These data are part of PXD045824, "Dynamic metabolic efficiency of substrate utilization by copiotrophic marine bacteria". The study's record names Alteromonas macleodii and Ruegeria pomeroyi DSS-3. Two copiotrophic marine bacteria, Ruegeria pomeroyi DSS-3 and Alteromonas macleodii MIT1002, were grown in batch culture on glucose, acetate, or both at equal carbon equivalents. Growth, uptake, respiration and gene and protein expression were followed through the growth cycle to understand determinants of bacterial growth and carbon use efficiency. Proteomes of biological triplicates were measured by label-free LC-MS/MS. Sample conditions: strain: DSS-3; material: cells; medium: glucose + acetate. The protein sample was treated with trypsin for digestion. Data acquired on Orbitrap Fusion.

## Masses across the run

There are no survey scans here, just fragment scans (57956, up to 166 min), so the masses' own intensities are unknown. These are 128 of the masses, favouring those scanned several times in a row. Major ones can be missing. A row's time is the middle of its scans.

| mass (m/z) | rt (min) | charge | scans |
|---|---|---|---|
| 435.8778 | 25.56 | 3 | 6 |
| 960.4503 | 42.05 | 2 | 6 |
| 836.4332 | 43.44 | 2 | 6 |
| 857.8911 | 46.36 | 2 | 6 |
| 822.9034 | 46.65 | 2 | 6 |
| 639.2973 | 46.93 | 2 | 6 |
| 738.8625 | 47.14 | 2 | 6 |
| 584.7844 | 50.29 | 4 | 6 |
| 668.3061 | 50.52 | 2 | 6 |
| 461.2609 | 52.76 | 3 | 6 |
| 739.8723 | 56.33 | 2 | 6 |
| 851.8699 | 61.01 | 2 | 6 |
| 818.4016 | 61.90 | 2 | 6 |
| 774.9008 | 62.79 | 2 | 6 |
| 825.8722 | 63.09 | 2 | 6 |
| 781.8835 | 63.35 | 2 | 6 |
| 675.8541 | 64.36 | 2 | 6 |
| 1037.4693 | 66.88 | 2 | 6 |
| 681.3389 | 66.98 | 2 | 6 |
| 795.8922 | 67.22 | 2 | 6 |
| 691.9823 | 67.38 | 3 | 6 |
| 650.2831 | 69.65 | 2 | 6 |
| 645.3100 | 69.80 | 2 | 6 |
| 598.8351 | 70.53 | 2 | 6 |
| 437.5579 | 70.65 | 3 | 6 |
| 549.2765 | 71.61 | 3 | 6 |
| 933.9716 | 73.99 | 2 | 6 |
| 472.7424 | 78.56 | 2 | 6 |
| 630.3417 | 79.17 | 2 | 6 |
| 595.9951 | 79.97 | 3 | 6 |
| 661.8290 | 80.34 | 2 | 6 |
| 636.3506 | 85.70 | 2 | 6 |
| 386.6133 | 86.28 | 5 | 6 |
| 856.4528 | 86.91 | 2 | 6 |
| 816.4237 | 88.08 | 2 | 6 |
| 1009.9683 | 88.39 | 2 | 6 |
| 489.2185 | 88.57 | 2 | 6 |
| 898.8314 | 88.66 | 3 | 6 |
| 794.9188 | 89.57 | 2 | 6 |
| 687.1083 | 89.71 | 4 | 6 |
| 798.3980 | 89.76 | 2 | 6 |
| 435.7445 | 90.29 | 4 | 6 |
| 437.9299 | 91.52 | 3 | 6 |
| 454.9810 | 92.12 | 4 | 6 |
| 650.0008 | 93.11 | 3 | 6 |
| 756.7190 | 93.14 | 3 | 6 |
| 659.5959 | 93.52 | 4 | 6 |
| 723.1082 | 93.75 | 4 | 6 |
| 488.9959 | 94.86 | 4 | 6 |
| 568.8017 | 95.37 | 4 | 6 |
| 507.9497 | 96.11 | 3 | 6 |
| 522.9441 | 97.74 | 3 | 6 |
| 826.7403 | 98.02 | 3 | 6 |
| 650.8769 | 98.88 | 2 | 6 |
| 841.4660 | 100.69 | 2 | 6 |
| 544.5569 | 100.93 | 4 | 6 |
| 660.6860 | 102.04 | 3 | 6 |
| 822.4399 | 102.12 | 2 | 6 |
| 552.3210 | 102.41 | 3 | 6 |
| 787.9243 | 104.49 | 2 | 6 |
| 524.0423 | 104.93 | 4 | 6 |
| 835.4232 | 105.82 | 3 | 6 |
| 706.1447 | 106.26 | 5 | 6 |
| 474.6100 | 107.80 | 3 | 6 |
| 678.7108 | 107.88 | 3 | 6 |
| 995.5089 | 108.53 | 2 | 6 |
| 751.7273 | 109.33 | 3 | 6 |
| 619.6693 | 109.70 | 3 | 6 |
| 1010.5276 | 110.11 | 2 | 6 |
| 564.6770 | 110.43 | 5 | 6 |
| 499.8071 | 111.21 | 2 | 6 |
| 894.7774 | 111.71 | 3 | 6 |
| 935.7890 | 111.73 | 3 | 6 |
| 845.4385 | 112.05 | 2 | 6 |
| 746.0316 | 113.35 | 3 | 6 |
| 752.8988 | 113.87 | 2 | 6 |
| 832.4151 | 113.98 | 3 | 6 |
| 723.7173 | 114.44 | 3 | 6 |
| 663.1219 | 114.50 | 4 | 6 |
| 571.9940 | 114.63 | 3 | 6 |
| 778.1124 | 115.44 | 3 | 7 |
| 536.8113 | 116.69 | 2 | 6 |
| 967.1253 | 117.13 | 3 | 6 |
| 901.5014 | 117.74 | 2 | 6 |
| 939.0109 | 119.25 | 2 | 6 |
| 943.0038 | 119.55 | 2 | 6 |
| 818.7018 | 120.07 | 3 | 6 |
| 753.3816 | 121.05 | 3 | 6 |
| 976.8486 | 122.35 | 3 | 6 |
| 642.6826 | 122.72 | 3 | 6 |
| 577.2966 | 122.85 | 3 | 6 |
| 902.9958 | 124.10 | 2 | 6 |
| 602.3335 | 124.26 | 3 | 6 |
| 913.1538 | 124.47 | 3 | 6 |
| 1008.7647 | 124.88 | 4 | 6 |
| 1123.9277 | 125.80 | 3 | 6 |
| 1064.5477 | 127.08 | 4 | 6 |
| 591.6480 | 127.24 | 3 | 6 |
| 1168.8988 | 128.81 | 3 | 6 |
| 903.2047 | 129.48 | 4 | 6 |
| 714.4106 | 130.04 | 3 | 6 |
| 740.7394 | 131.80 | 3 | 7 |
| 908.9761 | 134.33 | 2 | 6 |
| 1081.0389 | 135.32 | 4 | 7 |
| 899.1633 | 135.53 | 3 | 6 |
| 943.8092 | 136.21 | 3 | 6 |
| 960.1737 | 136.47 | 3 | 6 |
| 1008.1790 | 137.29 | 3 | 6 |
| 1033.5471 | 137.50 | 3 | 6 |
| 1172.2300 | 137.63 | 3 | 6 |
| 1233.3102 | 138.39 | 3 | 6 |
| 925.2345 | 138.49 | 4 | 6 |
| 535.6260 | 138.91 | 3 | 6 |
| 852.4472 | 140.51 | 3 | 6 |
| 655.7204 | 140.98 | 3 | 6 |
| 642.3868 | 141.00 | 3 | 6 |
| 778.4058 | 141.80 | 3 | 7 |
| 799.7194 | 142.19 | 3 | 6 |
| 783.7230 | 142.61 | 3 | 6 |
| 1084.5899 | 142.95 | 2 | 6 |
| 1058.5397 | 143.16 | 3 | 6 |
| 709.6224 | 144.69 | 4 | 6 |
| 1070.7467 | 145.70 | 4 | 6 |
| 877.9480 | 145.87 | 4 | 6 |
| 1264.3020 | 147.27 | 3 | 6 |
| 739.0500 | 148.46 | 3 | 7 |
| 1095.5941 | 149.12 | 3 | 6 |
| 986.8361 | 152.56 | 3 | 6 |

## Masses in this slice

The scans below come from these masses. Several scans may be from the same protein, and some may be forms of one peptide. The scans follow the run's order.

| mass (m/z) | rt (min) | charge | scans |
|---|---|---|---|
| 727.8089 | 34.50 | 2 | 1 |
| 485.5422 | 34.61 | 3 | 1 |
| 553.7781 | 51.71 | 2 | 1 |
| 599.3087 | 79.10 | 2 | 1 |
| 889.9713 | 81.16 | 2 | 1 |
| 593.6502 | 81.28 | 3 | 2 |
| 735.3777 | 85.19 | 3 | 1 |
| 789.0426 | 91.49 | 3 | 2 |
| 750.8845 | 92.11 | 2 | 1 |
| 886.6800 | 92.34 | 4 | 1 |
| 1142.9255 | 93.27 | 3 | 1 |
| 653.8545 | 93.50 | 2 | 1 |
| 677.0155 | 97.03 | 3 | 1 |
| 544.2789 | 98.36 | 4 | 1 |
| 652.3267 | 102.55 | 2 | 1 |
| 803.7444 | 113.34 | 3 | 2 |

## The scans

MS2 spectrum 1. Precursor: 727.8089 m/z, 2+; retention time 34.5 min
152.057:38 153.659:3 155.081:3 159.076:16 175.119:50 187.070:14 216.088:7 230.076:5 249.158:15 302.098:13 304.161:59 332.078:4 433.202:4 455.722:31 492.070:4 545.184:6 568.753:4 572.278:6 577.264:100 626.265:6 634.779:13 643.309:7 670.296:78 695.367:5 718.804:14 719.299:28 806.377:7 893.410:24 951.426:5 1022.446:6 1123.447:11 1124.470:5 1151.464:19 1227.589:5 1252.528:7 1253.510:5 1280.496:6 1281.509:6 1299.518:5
Matches: {"DADNESYAREER": 0.99}
Interpreted peaks:
577.264: y_9++
670.296: y_11++
304.161: y_2
175.119: y_1
455.722: y_7++
719.299: p-NH3++
893.410: y_7-NH3
1151.464: b_10
159.076: a_2
718.804: p-H2O++
187.070: b_2
634.779: y_10++
302.098: b_3
806.377: y_6-NH3
643.309: y_5-NH3
626.265: y_10-NH3++
1022.446: y_8-NH3
1281.509: b_11 13C
572.278: y_4-NH3
1280.496: b_11
545.184: b_5
230.076: int(DN)
568.753: y_9-NH3++
433.202: y_3

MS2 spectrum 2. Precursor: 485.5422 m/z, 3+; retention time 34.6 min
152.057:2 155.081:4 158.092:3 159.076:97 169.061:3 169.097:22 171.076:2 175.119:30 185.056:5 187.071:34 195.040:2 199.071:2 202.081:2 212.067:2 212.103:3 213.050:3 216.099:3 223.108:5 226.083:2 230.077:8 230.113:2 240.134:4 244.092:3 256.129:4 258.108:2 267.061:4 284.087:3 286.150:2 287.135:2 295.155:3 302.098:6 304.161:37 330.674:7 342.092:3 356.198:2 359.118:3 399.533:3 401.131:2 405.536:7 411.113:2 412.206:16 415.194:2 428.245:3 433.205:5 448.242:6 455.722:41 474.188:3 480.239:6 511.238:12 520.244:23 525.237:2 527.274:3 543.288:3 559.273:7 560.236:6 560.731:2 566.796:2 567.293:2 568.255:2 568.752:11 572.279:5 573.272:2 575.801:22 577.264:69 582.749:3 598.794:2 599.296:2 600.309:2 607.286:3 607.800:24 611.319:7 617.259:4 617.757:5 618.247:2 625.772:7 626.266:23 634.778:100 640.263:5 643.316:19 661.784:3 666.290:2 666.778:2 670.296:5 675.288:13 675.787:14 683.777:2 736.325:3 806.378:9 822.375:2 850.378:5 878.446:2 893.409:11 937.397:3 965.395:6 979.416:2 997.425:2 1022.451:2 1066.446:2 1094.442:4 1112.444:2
The same neutral mass as scan 1, in a different charge state and at about the same time. The peaks in common include that scan's b_3, y_1, y_2, y_3, y_7++, y_9++, y_10++ and y_11++.
Matches: {"DADNESYAREER": 0.99}
Interpreted peaks:
634.778: y_10++
159.076: a_2
577.264: y_9++
455.722: y_7++
304.161: y_2
187.071: b_2
175.119: y_1
520.244: y_8++
626.266: y_10-NH3++
643.316: y_5-NH3
412.206: y_6++
511.238: y_8-H2O++
568.752: y_9-NH3++
893.409: y_7-NH3
806.378: y_6-NH3
230.077: int(DN)
625.772: y_10-H2O++
330.674: y_5++
302.098: b_3
433.205: y_3
572.279: y_4-NH3
670.296: y_11++
244.092: int(NE)
169.061: b_2-H2O
359.118: int(DNE)
158.092: y_1-NH3
661.784: y_11-NH3++
295.155: y_4++
284.087: b_3-H2O
216.099: int(NE-CO)
1022.451: y_8-NH3
415.194: y_3-H2O
202.081: int(DN-CO)
226.083: int(NE-H2O)
286.150: y_2-H2O
287.135: y_2-NH3
568.255: y_9-H2O++

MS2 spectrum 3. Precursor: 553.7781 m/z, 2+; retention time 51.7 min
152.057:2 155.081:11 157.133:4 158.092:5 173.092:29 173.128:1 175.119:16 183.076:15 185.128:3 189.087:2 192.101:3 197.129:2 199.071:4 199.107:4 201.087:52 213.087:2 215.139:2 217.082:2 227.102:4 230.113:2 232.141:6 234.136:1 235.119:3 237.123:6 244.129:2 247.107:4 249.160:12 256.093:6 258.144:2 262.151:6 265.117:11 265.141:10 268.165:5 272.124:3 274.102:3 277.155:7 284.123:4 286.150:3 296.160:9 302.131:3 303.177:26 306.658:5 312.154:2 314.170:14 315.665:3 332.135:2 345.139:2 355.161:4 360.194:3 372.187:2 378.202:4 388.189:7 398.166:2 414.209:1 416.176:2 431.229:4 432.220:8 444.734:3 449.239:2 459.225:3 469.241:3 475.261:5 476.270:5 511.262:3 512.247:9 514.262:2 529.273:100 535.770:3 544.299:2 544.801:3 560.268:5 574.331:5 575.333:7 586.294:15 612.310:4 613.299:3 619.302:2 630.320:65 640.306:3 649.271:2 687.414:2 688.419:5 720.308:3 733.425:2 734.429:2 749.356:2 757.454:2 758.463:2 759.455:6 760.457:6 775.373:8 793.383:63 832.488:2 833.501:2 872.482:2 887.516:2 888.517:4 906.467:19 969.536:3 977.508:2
Matches: {"EALYTPEGAR": 0.99}
Interpreted peaks:
529.273: y_5
630.320: y_6
793.383: y_7
201.087: b_2
173.092: a_2
303.177: y_3
906.467: y_8
175.119: y_1
183.076: b_2-H2O
314.170: b_3
249.160: int(LY-CO)
265.117: int(YT)
265.141: y_5++
512.247: y_5-NH3
296.160: b_3-H2O
775.373: y_7-H2O
432.220: y_4
277.155: int(LY)
388.189: y_7-H2O++
237.123: int(YT-CO)
560.268: b_5-H2O
158.092: y_1-NH3
306.658: y_6-H2O++
378.202: int(LYT)
247.107: int(YT-H2O)
284.123: int(PEG)
199.107: int(TP)
157.133: int(AL-CO)
355.161: int(PEGA)
227.102: int(PE)
612.310: y_6-H2O
511.262: y_5-H2O
315.665: y_6++
185.128: int(AL)
286.150: y_3-NH3
444.734: y_8-H2O++
613.299: y_6-NH3
360.194: int(LYT-H2O)
459.225: b_4-H2O
977.508: y_9
449.239: int(ALYT)
414.209: y_4-H2O

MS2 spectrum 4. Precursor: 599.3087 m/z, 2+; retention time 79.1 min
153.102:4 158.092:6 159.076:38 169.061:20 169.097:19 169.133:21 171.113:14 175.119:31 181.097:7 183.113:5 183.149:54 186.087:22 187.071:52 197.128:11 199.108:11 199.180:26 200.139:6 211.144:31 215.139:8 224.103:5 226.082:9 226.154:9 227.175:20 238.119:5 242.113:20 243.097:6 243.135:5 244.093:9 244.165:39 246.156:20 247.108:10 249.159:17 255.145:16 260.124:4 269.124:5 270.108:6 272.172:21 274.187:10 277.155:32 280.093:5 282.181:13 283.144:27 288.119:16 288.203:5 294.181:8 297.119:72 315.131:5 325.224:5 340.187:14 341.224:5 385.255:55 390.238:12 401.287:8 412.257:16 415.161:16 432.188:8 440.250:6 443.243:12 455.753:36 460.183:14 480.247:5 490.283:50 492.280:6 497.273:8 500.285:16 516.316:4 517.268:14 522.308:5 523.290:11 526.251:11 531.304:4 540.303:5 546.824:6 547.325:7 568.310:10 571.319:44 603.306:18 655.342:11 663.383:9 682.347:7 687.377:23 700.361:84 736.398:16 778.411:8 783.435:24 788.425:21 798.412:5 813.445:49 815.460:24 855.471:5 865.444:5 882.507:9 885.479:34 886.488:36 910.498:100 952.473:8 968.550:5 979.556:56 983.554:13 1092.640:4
Matches: {"DATPLEADLPR": 0.99}
Interpreted peaks:
910.498: y_8
700.361: y_6
385.255: y_3
187.071: b_2
813.445: y_7
571.319: y_5
159.076: a_2
455.753: y_8++
277.155: y_5-H2O++
175.119: y_1
272.172: y_2
169.061: b_2-H2O
288.119: b_3
255.145: y_2-NH3
500.285: y_4
340.187: int(PLE)
526.251: int(PLEAD)
497.273: y_9-H2O++
682.347: y_6-H2O
270.108: b_3-H2O
158.092: y_1-NH3
480.247: b_5-H2O
260.124: a_3
Looks chimeric with: EGQYLLIPVKDQPAPK (3+, m/z 599.34): y_2 244.165, b_3 315.131, y_4 412.257, y_6 655.342, y_7 783.435, y_8 882.507, y_9 979.556, y_10 1092.640

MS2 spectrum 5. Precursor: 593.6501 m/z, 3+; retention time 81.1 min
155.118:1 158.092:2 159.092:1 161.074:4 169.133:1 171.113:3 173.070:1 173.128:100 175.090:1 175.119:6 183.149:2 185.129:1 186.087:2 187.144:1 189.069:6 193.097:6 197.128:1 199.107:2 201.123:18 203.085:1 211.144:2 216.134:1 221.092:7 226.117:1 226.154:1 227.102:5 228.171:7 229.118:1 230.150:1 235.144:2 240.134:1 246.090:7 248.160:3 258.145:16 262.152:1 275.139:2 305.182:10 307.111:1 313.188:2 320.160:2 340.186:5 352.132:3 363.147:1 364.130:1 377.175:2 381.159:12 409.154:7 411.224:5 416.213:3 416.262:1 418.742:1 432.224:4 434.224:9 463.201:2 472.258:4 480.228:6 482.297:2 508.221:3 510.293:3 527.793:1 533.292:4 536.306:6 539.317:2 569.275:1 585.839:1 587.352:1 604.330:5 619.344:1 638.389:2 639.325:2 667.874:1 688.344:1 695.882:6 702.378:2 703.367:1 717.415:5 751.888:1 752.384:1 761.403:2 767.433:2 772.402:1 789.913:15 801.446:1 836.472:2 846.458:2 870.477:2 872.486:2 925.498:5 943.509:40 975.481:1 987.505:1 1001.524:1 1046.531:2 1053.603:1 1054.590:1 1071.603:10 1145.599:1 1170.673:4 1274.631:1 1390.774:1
Matches: {"SIGMGYVKPELAVEGTK": 0.99}
Interpreted peaks:
173.128: a_2
943.509: y_9
201.123: b_2
258.145: b_3
789.913: y_15++
1071.603: y_10
305.182: y_3
434.224: y_4
246.090: int(GMG)
409.154: int(GMGY)
221.092: int(GY)
228.171: int(VK)
695.882: y_13++
193.097: int(GY-CO)
536.306: y_10++
189.069: int(GM)
411.224: int(PELA)
227.102: int(PE)
340.186: int(PEL)
604.330: y_6
717.415: y_7
925.498: y_9-H2O
533.292: y_5
1170.673: y_11
161.074: int(GM-CO)
472.258: y_9++
416.213: y_4-H2O
248.160: y_2
352.132: int(MGY)
171.113: int(IG)
510.293: int(PELAV)
846.458: y_8
320.160: int(GYV)
199.107: int(PE-CO)
761.403: y_14++
226.154: int(KP)
585.839: y_11++
229.118: int(VE)
527.793: y_10-NH3++
1053.603: y_10-H2O
185.129: int(LA)
230.150: a_3
240.134: b_3-H2O

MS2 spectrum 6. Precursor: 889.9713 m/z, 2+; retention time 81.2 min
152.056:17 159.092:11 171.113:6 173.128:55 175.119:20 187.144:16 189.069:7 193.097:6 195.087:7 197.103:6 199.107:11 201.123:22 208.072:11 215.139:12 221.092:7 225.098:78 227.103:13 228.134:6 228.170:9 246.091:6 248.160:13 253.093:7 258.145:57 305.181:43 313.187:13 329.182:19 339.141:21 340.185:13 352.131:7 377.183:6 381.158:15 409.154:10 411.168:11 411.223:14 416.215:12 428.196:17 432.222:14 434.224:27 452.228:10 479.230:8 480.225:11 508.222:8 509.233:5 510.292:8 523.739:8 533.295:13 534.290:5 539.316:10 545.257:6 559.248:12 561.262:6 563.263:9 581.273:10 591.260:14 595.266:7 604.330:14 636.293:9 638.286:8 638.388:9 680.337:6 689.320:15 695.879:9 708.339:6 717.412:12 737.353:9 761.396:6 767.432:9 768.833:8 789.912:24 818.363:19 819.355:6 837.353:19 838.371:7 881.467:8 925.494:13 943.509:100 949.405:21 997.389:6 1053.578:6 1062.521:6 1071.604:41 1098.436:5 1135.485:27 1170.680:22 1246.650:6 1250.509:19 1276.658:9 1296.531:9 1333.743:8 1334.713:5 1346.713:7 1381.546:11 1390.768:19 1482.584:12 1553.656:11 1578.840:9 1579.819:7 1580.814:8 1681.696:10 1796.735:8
The same neutral mass as scan 5, at another charge and at about the same time. The peaks in common include scan 5's y_6, y_7, y_9, y_10, y_11, y_13++, y_14++ and y_15++.
Matches: {"SIGMGYVKPELAVEGTK": 0.99}
Interpreted peaks:
943.509: y_9
258.145: b_3
173.128: a_2
305.181: y_3
1071.604: y_10
434.224: y_4
789.912: y_15++
201.123: b_2
1170.680: y_11
1390.768: y_13
428.196: b_5-H2O
591.260: b_6-H2O
604.330: y_6
411.223: int(PELA)
533.295: y_5
227.103: int(PE)
925.494: y_9-H2O
340.185: int(PEL)
248.160: y_2
717.412: y_7
416.215: y_4-H2O
199.107: int(PE-CO)
409.154: int(GMGY)
695.879: y_13++
228.170: int(VK)
1333.743: y_12
510.292: int(PELAV)
189.069: int(GM)
221.092: int(GY)
352.131: int(MGY)
171.113: int(IG)
246.091: int(GMG)
193.097: int(GY-CO)
1062.521: b_10
1246.650: b_12
761.396: y_14++
708.339: b_7
Looks chimeric with: SHNIGEVHDGAATMDWMEQEQER (3+, m/z 890.71): y_1 175.119, b_2 225.098, b_3 339.141, y_3 432.222, b_4 452.228, y_4 561.262, b_6 638.286, y_5 689.320, b_7 737.353, y_6 818.363, y_7 949.405, y_8 1135.485, y_9 1250.509, y_10 1381.546, y_14 1681.696

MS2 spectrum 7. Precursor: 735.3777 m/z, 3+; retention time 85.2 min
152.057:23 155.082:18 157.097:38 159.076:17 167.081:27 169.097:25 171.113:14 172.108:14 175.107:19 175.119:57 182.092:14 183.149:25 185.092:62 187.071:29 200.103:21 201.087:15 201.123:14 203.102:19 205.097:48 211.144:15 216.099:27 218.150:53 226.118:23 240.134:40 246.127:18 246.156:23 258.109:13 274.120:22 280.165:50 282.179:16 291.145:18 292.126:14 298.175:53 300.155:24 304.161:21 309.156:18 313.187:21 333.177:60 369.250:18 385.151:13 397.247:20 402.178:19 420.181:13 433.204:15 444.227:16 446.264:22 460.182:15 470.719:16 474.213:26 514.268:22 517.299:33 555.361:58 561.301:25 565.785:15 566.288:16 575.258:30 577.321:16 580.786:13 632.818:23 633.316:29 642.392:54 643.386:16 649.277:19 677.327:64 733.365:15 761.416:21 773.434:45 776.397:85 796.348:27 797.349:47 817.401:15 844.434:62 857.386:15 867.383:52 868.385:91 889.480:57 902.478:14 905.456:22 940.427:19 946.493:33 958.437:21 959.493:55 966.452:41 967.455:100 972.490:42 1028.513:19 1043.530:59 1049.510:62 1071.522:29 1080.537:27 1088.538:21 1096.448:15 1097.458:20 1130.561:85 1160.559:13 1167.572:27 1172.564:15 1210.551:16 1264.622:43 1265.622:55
Matches: {"QALPIHQAADAEGEMSPLVAR": 0.99}
Interpreted peaks:
555.361: y_5
175.119: y_1
959.493: y_9
642.392: y_6
773.434: y_7
1071.522: y_10-NH3
246.156: y_2
514.268: b_10-H2O++
1088.538: y_10
313.187: b_3
200.103: b_2
1028.513: b_10-NH3
172.108: a_2
182.092: b_2-H2O
902.478: y_8
Looks chimeric with: DALEAGAPILC(+57.02)DAR (2+, m/z 736.36): b_2 187.071, b_3 300.155, y_7 844.434, y_9 972.490, y_10 1043.530, y_11 1172.564

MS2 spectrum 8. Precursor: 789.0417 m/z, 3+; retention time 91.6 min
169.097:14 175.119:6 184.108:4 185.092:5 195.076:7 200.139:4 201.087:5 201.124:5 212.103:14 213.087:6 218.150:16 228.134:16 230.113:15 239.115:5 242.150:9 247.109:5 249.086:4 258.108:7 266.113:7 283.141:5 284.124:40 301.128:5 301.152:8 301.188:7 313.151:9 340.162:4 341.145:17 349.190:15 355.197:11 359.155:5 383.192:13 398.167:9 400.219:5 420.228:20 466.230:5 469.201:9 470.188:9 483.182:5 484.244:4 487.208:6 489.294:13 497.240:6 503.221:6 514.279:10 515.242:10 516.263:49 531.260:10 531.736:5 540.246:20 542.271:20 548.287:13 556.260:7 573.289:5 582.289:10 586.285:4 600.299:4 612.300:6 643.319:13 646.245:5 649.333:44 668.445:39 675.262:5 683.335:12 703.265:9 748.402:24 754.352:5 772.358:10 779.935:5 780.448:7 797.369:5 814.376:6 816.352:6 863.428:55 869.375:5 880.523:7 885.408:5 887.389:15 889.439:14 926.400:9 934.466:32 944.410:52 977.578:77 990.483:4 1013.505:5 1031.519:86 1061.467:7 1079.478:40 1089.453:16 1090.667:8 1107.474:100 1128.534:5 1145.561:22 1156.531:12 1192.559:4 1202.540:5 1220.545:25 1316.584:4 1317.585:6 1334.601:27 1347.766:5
Matches: {"GAIYHTEDGYINPADVTQAMAK": 0.99}
Interpreted peaks:
1107.474: b_10
1031.519: y_10
863.428: y_8
944.410: b_9
516.263: y_10++
649.333: y_6
284.124: int(PAD)
1079.478: a_10
934.466: y_9
1334.601: b_12
748.402: y_7
1145.561: y_11
542.271: b_5
420.228: y_4
218.150: y_2
1089.453: b_10-H2O
228.134: int(IN)
349.190: y_3
887.389: b_8
212.103: int(NP)
169.097: int(PA)
643.319: b_6
548.287: y_5
383.192: int(PADV)
772.358: b_7
531.260: y_5-NH3
514.279: a_5
398.167: int(NPAD)
242.150: b_3
926.400: b_9-H2O
301.152: int(TQA)
612.300: int(PADVTQ)
1317.585: b_12-NH3
754.352: b_7-H2O
301.128: int(YH)
283.141: int(NPA)
573.289: y_11++
483.182: int(HTED)
400.219: int(VTQA)
1013.505: y_10-H2O
869.375: b_8-H2O
1202.540: b_11-H2O
201.124: y_2-NH3
239.115: int(HT)
1128.534: y_11-NH3
200.139: y_2-H2O
184.108: int(NP-CO)
484.244: int(PADVT)
1316.584: b_12-H2O
Looks chimeric with: QTGAELPPDPILVAR (2+, m/z 788.94): y_1 175.119, b_2 230.113, b_6 600.299, y_6 668.445, y_8 880.523, y_9 977.578, y_10 1090.667, y_13 1347.766

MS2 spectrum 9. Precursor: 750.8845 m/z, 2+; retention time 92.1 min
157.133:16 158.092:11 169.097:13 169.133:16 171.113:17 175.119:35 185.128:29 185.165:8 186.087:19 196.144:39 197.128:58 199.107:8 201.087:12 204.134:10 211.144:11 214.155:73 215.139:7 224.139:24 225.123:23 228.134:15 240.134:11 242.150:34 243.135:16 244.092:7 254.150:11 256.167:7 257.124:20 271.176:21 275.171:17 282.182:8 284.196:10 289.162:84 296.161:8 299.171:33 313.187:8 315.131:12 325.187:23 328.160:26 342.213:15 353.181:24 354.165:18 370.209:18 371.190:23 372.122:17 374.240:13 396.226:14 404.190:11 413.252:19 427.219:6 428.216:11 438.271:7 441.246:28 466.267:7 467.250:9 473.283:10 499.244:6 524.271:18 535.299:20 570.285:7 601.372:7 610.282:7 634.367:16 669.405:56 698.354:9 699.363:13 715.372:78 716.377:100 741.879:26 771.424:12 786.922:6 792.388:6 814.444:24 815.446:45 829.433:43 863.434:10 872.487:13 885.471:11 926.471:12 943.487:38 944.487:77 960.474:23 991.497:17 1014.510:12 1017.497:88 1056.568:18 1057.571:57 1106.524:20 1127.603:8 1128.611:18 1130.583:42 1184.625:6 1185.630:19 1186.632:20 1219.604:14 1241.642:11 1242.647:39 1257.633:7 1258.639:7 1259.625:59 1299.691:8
Matches: {"QIELGMC(+57.02)PVNAIR": 0.99}
Interpreted peaks:
1017.497: y_9
214.155: a_2
1259.625: y_11
669.405: y_6
829.433: y_7
1130.583: y_10
175.119: y_1
242.150: b_2
299.171: int(NAI)
741.879: p-H2O++
353.181: b_3-H2O
224.139: b_2-H2O
225.123: b_2-NH3
960.474: y_8
371.190: b_3
271.176: y_2-NH3
524.271: b_5-NH3
354.165: b_3-NH3
342.213: y_3-NH3
158.092: y_1-NH3
473.283: y_4
467.250: b_4-NH3
466.267: b_4-H2O

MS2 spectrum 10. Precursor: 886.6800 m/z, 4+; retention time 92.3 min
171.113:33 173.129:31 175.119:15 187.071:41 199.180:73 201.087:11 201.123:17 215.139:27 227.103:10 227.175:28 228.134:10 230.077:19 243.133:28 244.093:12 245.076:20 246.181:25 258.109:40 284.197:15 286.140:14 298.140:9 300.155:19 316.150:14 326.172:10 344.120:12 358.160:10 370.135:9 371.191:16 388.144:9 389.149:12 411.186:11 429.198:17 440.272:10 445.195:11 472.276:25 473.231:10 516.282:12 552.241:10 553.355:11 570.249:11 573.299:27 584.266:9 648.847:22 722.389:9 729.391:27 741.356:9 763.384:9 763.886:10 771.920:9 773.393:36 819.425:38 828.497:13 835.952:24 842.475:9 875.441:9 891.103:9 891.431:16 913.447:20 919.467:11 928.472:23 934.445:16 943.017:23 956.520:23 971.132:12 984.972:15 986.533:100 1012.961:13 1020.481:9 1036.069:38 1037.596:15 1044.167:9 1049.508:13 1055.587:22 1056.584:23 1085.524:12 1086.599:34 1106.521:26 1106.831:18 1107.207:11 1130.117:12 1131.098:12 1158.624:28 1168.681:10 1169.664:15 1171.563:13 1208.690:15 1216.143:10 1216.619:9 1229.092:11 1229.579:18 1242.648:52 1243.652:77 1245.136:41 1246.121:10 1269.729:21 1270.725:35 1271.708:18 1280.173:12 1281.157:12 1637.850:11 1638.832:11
Matches: unidentified
Some peaks fit a peptide that may have been co-isolated: SLDELEMAEPC(+57.02)SQQELLEIHRK (3+, m/z 885.76): b_2 201.123, b_3 316.150, y_3 440.272, b_4 445.195, y_4 553.355, y_13 1637.850

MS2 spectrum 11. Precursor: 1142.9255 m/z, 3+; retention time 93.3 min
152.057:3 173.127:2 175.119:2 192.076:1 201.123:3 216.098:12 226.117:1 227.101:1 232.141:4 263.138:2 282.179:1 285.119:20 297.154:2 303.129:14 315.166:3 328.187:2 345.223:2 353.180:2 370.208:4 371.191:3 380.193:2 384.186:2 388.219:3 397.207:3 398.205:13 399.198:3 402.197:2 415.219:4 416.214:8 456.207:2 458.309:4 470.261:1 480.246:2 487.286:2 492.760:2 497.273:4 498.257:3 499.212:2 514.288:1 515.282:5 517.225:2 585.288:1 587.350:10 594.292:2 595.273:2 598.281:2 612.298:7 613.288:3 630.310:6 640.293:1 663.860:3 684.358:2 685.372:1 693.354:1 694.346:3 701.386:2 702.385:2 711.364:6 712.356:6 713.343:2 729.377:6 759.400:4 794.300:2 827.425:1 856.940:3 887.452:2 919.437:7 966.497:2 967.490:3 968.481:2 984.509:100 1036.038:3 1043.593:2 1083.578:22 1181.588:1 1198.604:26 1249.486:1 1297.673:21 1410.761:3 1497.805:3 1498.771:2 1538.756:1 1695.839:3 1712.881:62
Matches: not identified

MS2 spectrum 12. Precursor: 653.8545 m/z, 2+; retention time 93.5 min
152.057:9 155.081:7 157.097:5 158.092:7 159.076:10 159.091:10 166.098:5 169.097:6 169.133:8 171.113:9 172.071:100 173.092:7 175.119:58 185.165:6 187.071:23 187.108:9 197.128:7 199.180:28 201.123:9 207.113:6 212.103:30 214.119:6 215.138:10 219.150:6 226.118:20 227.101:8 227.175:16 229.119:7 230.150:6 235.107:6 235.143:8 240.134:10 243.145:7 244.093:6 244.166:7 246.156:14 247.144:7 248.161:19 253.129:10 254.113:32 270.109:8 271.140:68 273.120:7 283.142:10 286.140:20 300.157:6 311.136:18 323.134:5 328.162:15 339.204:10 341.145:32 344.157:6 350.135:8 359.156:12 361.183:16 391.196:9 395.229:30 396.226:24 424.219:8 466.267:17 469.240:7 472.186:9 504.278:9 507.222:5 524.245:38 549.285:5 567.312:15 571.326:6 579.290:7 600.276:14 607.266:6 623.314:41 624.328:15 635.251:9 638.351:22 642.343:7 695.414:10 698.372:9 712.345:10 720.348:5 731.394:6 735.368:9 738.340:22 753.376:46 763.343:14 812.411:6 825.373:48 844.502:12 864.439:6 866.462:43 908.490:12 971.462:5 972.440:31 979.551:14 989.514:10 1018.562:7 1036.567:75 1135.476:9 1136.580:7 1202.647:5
Matches: {"NGVGLIDATAFTK": 0.99}
Interpreted peaks:
172.071: b_2
1036.567: y_10
271.140: b_3
753.376: y_7
866.462: y_8
254.113: b_3-NH3
395.229: y_3
638.351: y_6
248.161: y_2
311.136: b_4-NH3
466.267: y_4
567.312: y_5
328.162: b_4
979.551: y_9
359.156: int(DATA)
253.129: b_3-H2O
391.196: int(ATAF)
735.368: y_7-H2O
424.219: b_5-NH3
243.145: a_3
1018.562: y_10-H2O
214.119: int(GVG)
300.157: int(IDA)
230.150: y_2-H2O
Looks chimeric with: LLKPGGEMYFSDVYADR (3+, m/z 654.32): y_1 175.119, b_2 227.175, y_3 361.183, y_4 524.245, y_5 623.314, b_7 695.414, y_6 738.340, y_7 825.373, y_8 972.440, b_9 989.514, b_10 1136.580

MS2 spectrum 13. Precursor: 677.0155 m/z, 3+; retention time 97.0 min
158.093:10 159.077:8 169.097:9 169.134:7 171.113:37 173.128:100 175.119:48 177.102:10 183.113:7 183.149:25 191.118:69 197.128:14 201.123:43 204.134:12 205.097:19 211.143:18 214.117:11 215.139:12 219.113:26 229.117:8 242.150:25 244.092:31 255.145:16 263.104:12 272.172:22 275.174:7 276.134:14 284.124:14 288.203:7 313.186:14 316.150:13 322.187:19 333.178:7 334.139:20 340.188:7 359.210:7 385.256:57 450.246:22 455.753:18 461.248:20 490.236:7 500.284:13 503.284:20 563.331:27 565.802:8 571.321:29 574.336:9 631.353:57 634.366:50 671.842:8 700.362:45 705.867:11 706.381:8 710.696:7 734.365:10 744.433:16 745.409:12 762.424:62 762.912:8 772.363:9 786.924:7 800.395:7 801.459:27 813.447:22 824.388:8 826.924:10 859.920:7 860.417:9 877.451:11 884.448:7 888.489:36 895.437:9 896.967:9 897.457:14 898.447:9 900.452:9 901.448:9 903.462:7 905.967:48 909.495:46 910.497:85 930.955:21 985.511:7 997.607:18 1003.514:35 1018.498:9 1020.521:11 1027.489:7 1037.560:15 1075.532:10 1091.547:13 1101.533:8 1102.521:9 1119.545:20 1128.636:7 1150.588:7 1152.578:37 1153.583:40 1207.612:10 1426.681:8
Compared with scan 4, the neutral mass is about 831.42 Da heavier. Shared peaks include scan 4's y_2, y_3, y_4, y_5, y_6, y_7, y_8 and y_8++. Moved by the same mass: that scan's b_2 to 1018.498 (b_10 here), b_3 to 1119.545 (b_11 here).
Matches: {"AFGTELGRDATPLEADLPR": 0.99}
Interpreted peaks:
910.497: y_8
191.118: a_2
385.256: y_3
905.967: y_17++
175.119: y_1
700.362: y_6
571.321: y_5
219.113: b_2
272.172: y_2
813.447: y_7
1119.545: b_11
455.753: y_8++
255.145: y_2-NH3
897.457: y_17-NH3++
276.134: b_3
1091.547: a_11
500.284: y_4
877.451: y_16++
705.867: y_13++
826.924: y_15++
158.093: y_1-NH3
1102.521: b_11-NH3
896.967: y_17-H2O++
1018.498: b_10
1101.533: b_11-H2O
340.188: int(PLE)

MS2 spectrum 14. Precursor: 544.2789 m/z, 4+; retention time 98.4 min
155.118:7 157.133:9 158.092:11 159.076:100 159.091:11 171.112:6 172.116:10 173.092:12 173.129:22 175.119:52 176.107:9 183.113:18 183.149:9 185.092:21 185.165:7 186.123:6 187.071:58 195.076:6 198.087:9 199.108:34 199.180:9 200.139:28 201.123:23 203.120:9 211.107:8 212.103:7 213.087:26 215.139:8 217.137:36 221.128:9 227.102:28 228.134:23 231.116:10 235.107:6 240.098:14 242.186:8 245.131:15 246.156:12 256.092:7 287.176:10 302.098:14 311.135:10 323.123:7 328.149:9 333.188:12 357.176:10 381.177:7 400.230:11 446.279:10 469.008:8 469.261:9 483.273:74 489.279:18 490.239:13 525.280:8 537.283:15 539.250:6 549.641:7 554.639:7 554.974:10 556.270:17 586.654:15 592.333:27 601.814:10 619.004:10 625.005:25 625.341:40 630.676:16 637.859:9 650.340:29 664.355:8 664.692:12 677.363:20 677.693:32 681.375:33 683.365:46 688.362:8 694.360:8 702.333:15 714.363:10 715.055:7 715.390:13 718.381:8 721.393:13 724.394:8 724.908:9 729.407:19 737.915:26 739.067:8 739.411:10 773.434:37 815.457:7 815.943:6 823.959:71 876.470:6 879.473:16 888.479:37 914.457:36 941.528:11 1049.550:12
Matches: {"DADPETALSNKRFPWLSAR": 0.99}
Interpreted peaks:
159.076: a_2
823.959: y_14++
187.071: b_2
175.119: y_1
625.341: y_16+++ 13C
888.479: y_15++
773.434: y_13++
681.375: y_11++
737.915: y_12++
625.005: y_16+++
729.407: y_6
879.473: y_15-H2O++
302.098: b_3
333.188: y_3
246.156: y_2
158.092: y_1-NH3
159.091: immonium W
328.149: int(PET)
637.859: y_10++
469.261: y_16++++ 13C
469.008: y_16++++
549.641: y_14+++
876.470: y_7
Looks chimeric with: NLEQALGTDLVDHGRRPMVLTPAGR (5+, m/z 544.09): b_2 228.134, b_3 357.176, y_4 400.230, b_5 556.270, y_9 941.528

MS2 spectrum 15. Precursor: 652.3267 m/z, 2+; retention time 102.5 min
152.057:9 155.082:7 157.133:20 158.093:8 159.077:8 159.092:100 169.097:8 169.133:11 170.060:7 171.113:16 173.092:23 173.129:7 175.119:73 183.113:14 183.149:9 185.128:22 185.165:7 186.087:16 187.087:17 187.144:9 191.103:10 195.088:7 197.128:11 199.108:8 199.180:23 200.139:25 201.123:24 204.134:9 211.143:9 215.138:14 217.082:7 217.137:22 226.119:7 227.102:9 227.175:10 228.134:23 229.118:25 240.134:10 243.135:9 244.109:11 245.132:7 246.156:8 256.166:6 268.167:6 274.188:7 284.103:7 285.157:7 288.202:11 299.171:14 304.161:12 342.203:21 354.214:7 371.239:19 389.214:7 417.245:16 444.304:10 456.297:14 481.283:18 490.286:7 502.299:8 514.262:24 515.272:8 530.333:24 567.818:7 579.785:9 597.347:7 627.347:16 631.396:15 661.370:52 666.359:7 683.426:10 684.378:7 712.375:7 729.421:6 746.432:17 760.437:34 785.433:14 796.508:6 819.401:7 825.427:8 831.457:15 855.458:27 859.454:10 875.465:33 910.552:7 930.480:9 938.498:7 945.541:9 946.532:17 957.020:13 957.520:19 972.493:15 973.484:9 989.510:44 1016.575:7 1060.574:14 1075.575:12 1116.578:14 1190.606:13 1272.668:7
Matches: {"AGWNDVMLIER": 0.99}
Interpreted peaks:
159.092: immonium W
175.119: y_1
661.370: y_5
989.510: y_8
760.437: y_6
875.465: y_7
530.333: y_4
417.245: y_3
304.161: y_2
579.785: y_9-NH3++
158.093: y_1-NH3
Looks chimeric with: IDESLDFIPVR (2+, m/z 652.34): b_2 229.118, y_2 274.188, y_3 371.239, y_5 631.396, y_8 946.532, y_9 1075.575, y_10 1190.606

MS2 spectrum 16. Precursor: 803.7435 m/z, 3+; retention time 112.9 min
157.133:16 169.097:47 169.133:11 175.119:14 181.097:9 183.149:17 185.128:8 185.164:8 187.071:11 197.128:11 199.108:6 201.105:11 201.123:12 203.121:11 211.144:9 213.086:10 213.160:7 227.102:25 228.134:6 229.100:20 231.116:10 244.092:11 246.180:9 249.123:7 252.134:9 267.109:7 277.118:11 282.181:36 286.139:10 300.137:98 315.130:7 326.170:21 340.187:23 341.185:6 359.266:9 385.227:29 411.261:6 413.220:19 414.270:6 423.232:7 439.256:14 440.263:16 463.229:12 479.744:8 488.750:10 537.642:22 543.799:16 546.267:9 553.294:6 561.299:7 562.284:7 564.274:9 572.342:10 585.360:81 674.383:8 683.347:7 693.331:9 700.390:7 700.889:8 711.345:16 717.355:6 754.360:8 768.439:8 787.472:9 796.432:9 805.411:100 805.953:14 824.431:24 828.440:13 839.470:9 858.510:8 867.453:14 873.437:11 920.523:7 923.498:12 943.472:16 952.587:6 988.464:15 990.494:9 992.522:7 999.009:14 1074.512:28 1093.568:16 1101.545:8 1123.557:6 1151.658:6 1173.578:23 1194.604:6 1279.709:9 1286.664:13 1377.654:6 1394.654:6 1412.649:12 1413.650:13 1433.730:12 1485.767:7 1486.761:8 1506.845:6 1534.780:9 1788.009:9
Matches: {"MPAIPVEHTFIVMDQDPELVK": 0.99}
Interpreted peaks:
300.137: b_3
585.360: y_5
282.181: int(PAI)
385.227: a_4
1074.512: y_9
1173.578: y_10
340.187: int(PEL)
326.170: int(PVE)
229.100: b_2
413.220: b_4
943.472: y_8
711.345: int(PVEHTF)
999.009: y_17++
439.256: int(IPVE)
828.440: y_7
1286.664: y_11
1433.730: y_12
463.229: y_8-H2O++
201.105: a_2
488.750: b_9++
990.494: y_17-NH3++
564.274: int(PVEHT)
246.180: y_2
359.266: y_3
1534.780: y_13
479.744: b_9-H2O++
700.390: y_6
562.284: b_10++
1123.557: b_10

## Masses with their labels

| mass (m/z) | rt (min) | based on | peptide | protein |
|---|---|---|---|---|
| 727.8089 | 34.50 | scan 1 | DADNESYAREER | Aminomethyl transferase family protein (Q5LVR5) |
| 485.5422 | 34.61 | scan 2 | DADNESYAREER | Aminomethyl transferase family protein (Q5LVR5) |
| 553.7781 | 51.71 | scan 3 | EALYTPEGAR | Aminomethyl transferase family protein (Q5LVR5) |
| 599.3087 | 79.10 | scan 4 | DATPLEADLPR | Aminomethyl transferase family protein (Q5LVR5) |
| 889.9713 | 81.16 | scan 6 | SIGMGYVKPELAVEGTK | Aminomethyl transferase family protein (Q5LVR5) |
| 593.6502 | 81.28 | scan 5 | SIGMGYVKPELAVEGTK | Aminomethyl transferase family protein (Q5LVR5) |
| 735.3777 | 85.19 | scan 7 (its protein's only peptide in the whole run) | QALPIHQAADAEGEMSPLVAR | Transcriptional regulator, AraC family (Q5LT30) (rests on one peptide) |
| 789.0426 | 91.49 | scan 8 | GAIYHTEDGYINPADVTQAMAK | Aminomethyl transferase family protein (Q5LVR5) |
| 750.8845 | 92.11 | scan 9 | QIELGMC(+57.02)PVNAIR | Aminomethyl transferase family protein (Q5LVR5) |
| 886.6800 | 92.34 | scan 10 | not assigned | - |
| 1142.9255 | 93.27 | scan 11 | not assigned | - |
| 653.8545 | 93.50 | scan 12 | NGVGLIDATAFTK | Aminomethyl transferase family protein (Q5LVR5) |
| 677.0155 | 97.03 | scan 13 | AFGTELGRDATPLEADLPR | Aminomethyl transferase family protein (Q5LVR5) |
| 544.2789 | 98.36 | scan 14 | DADPETALSNKRFPWLSAR | Aminomethyl transferase family protein (Q5LVR5) |
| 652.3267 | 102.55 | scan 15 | AGWNDVMLIER | Aminomethyl transferase family protein (Q5LVR5) |
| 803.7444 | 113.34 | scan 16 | MPAIPVEHTFIVMDQDPELVK | Aminomethyl transferase family protein (Q5LVR5) |

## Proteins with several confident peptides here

- Scans 1, 2, 3, 4, 5, 6, 8, 9, 12, 13, 14, 15 and 16: 11 peptides of Aminomethyl transferase family protein (SPO0635, Q5LVR5). These scans cover residues 26-36, 138-159, 231-251, 265-276, 498-510, 621-652, 705-723, 763-772 and 788-804 of its 835 residues.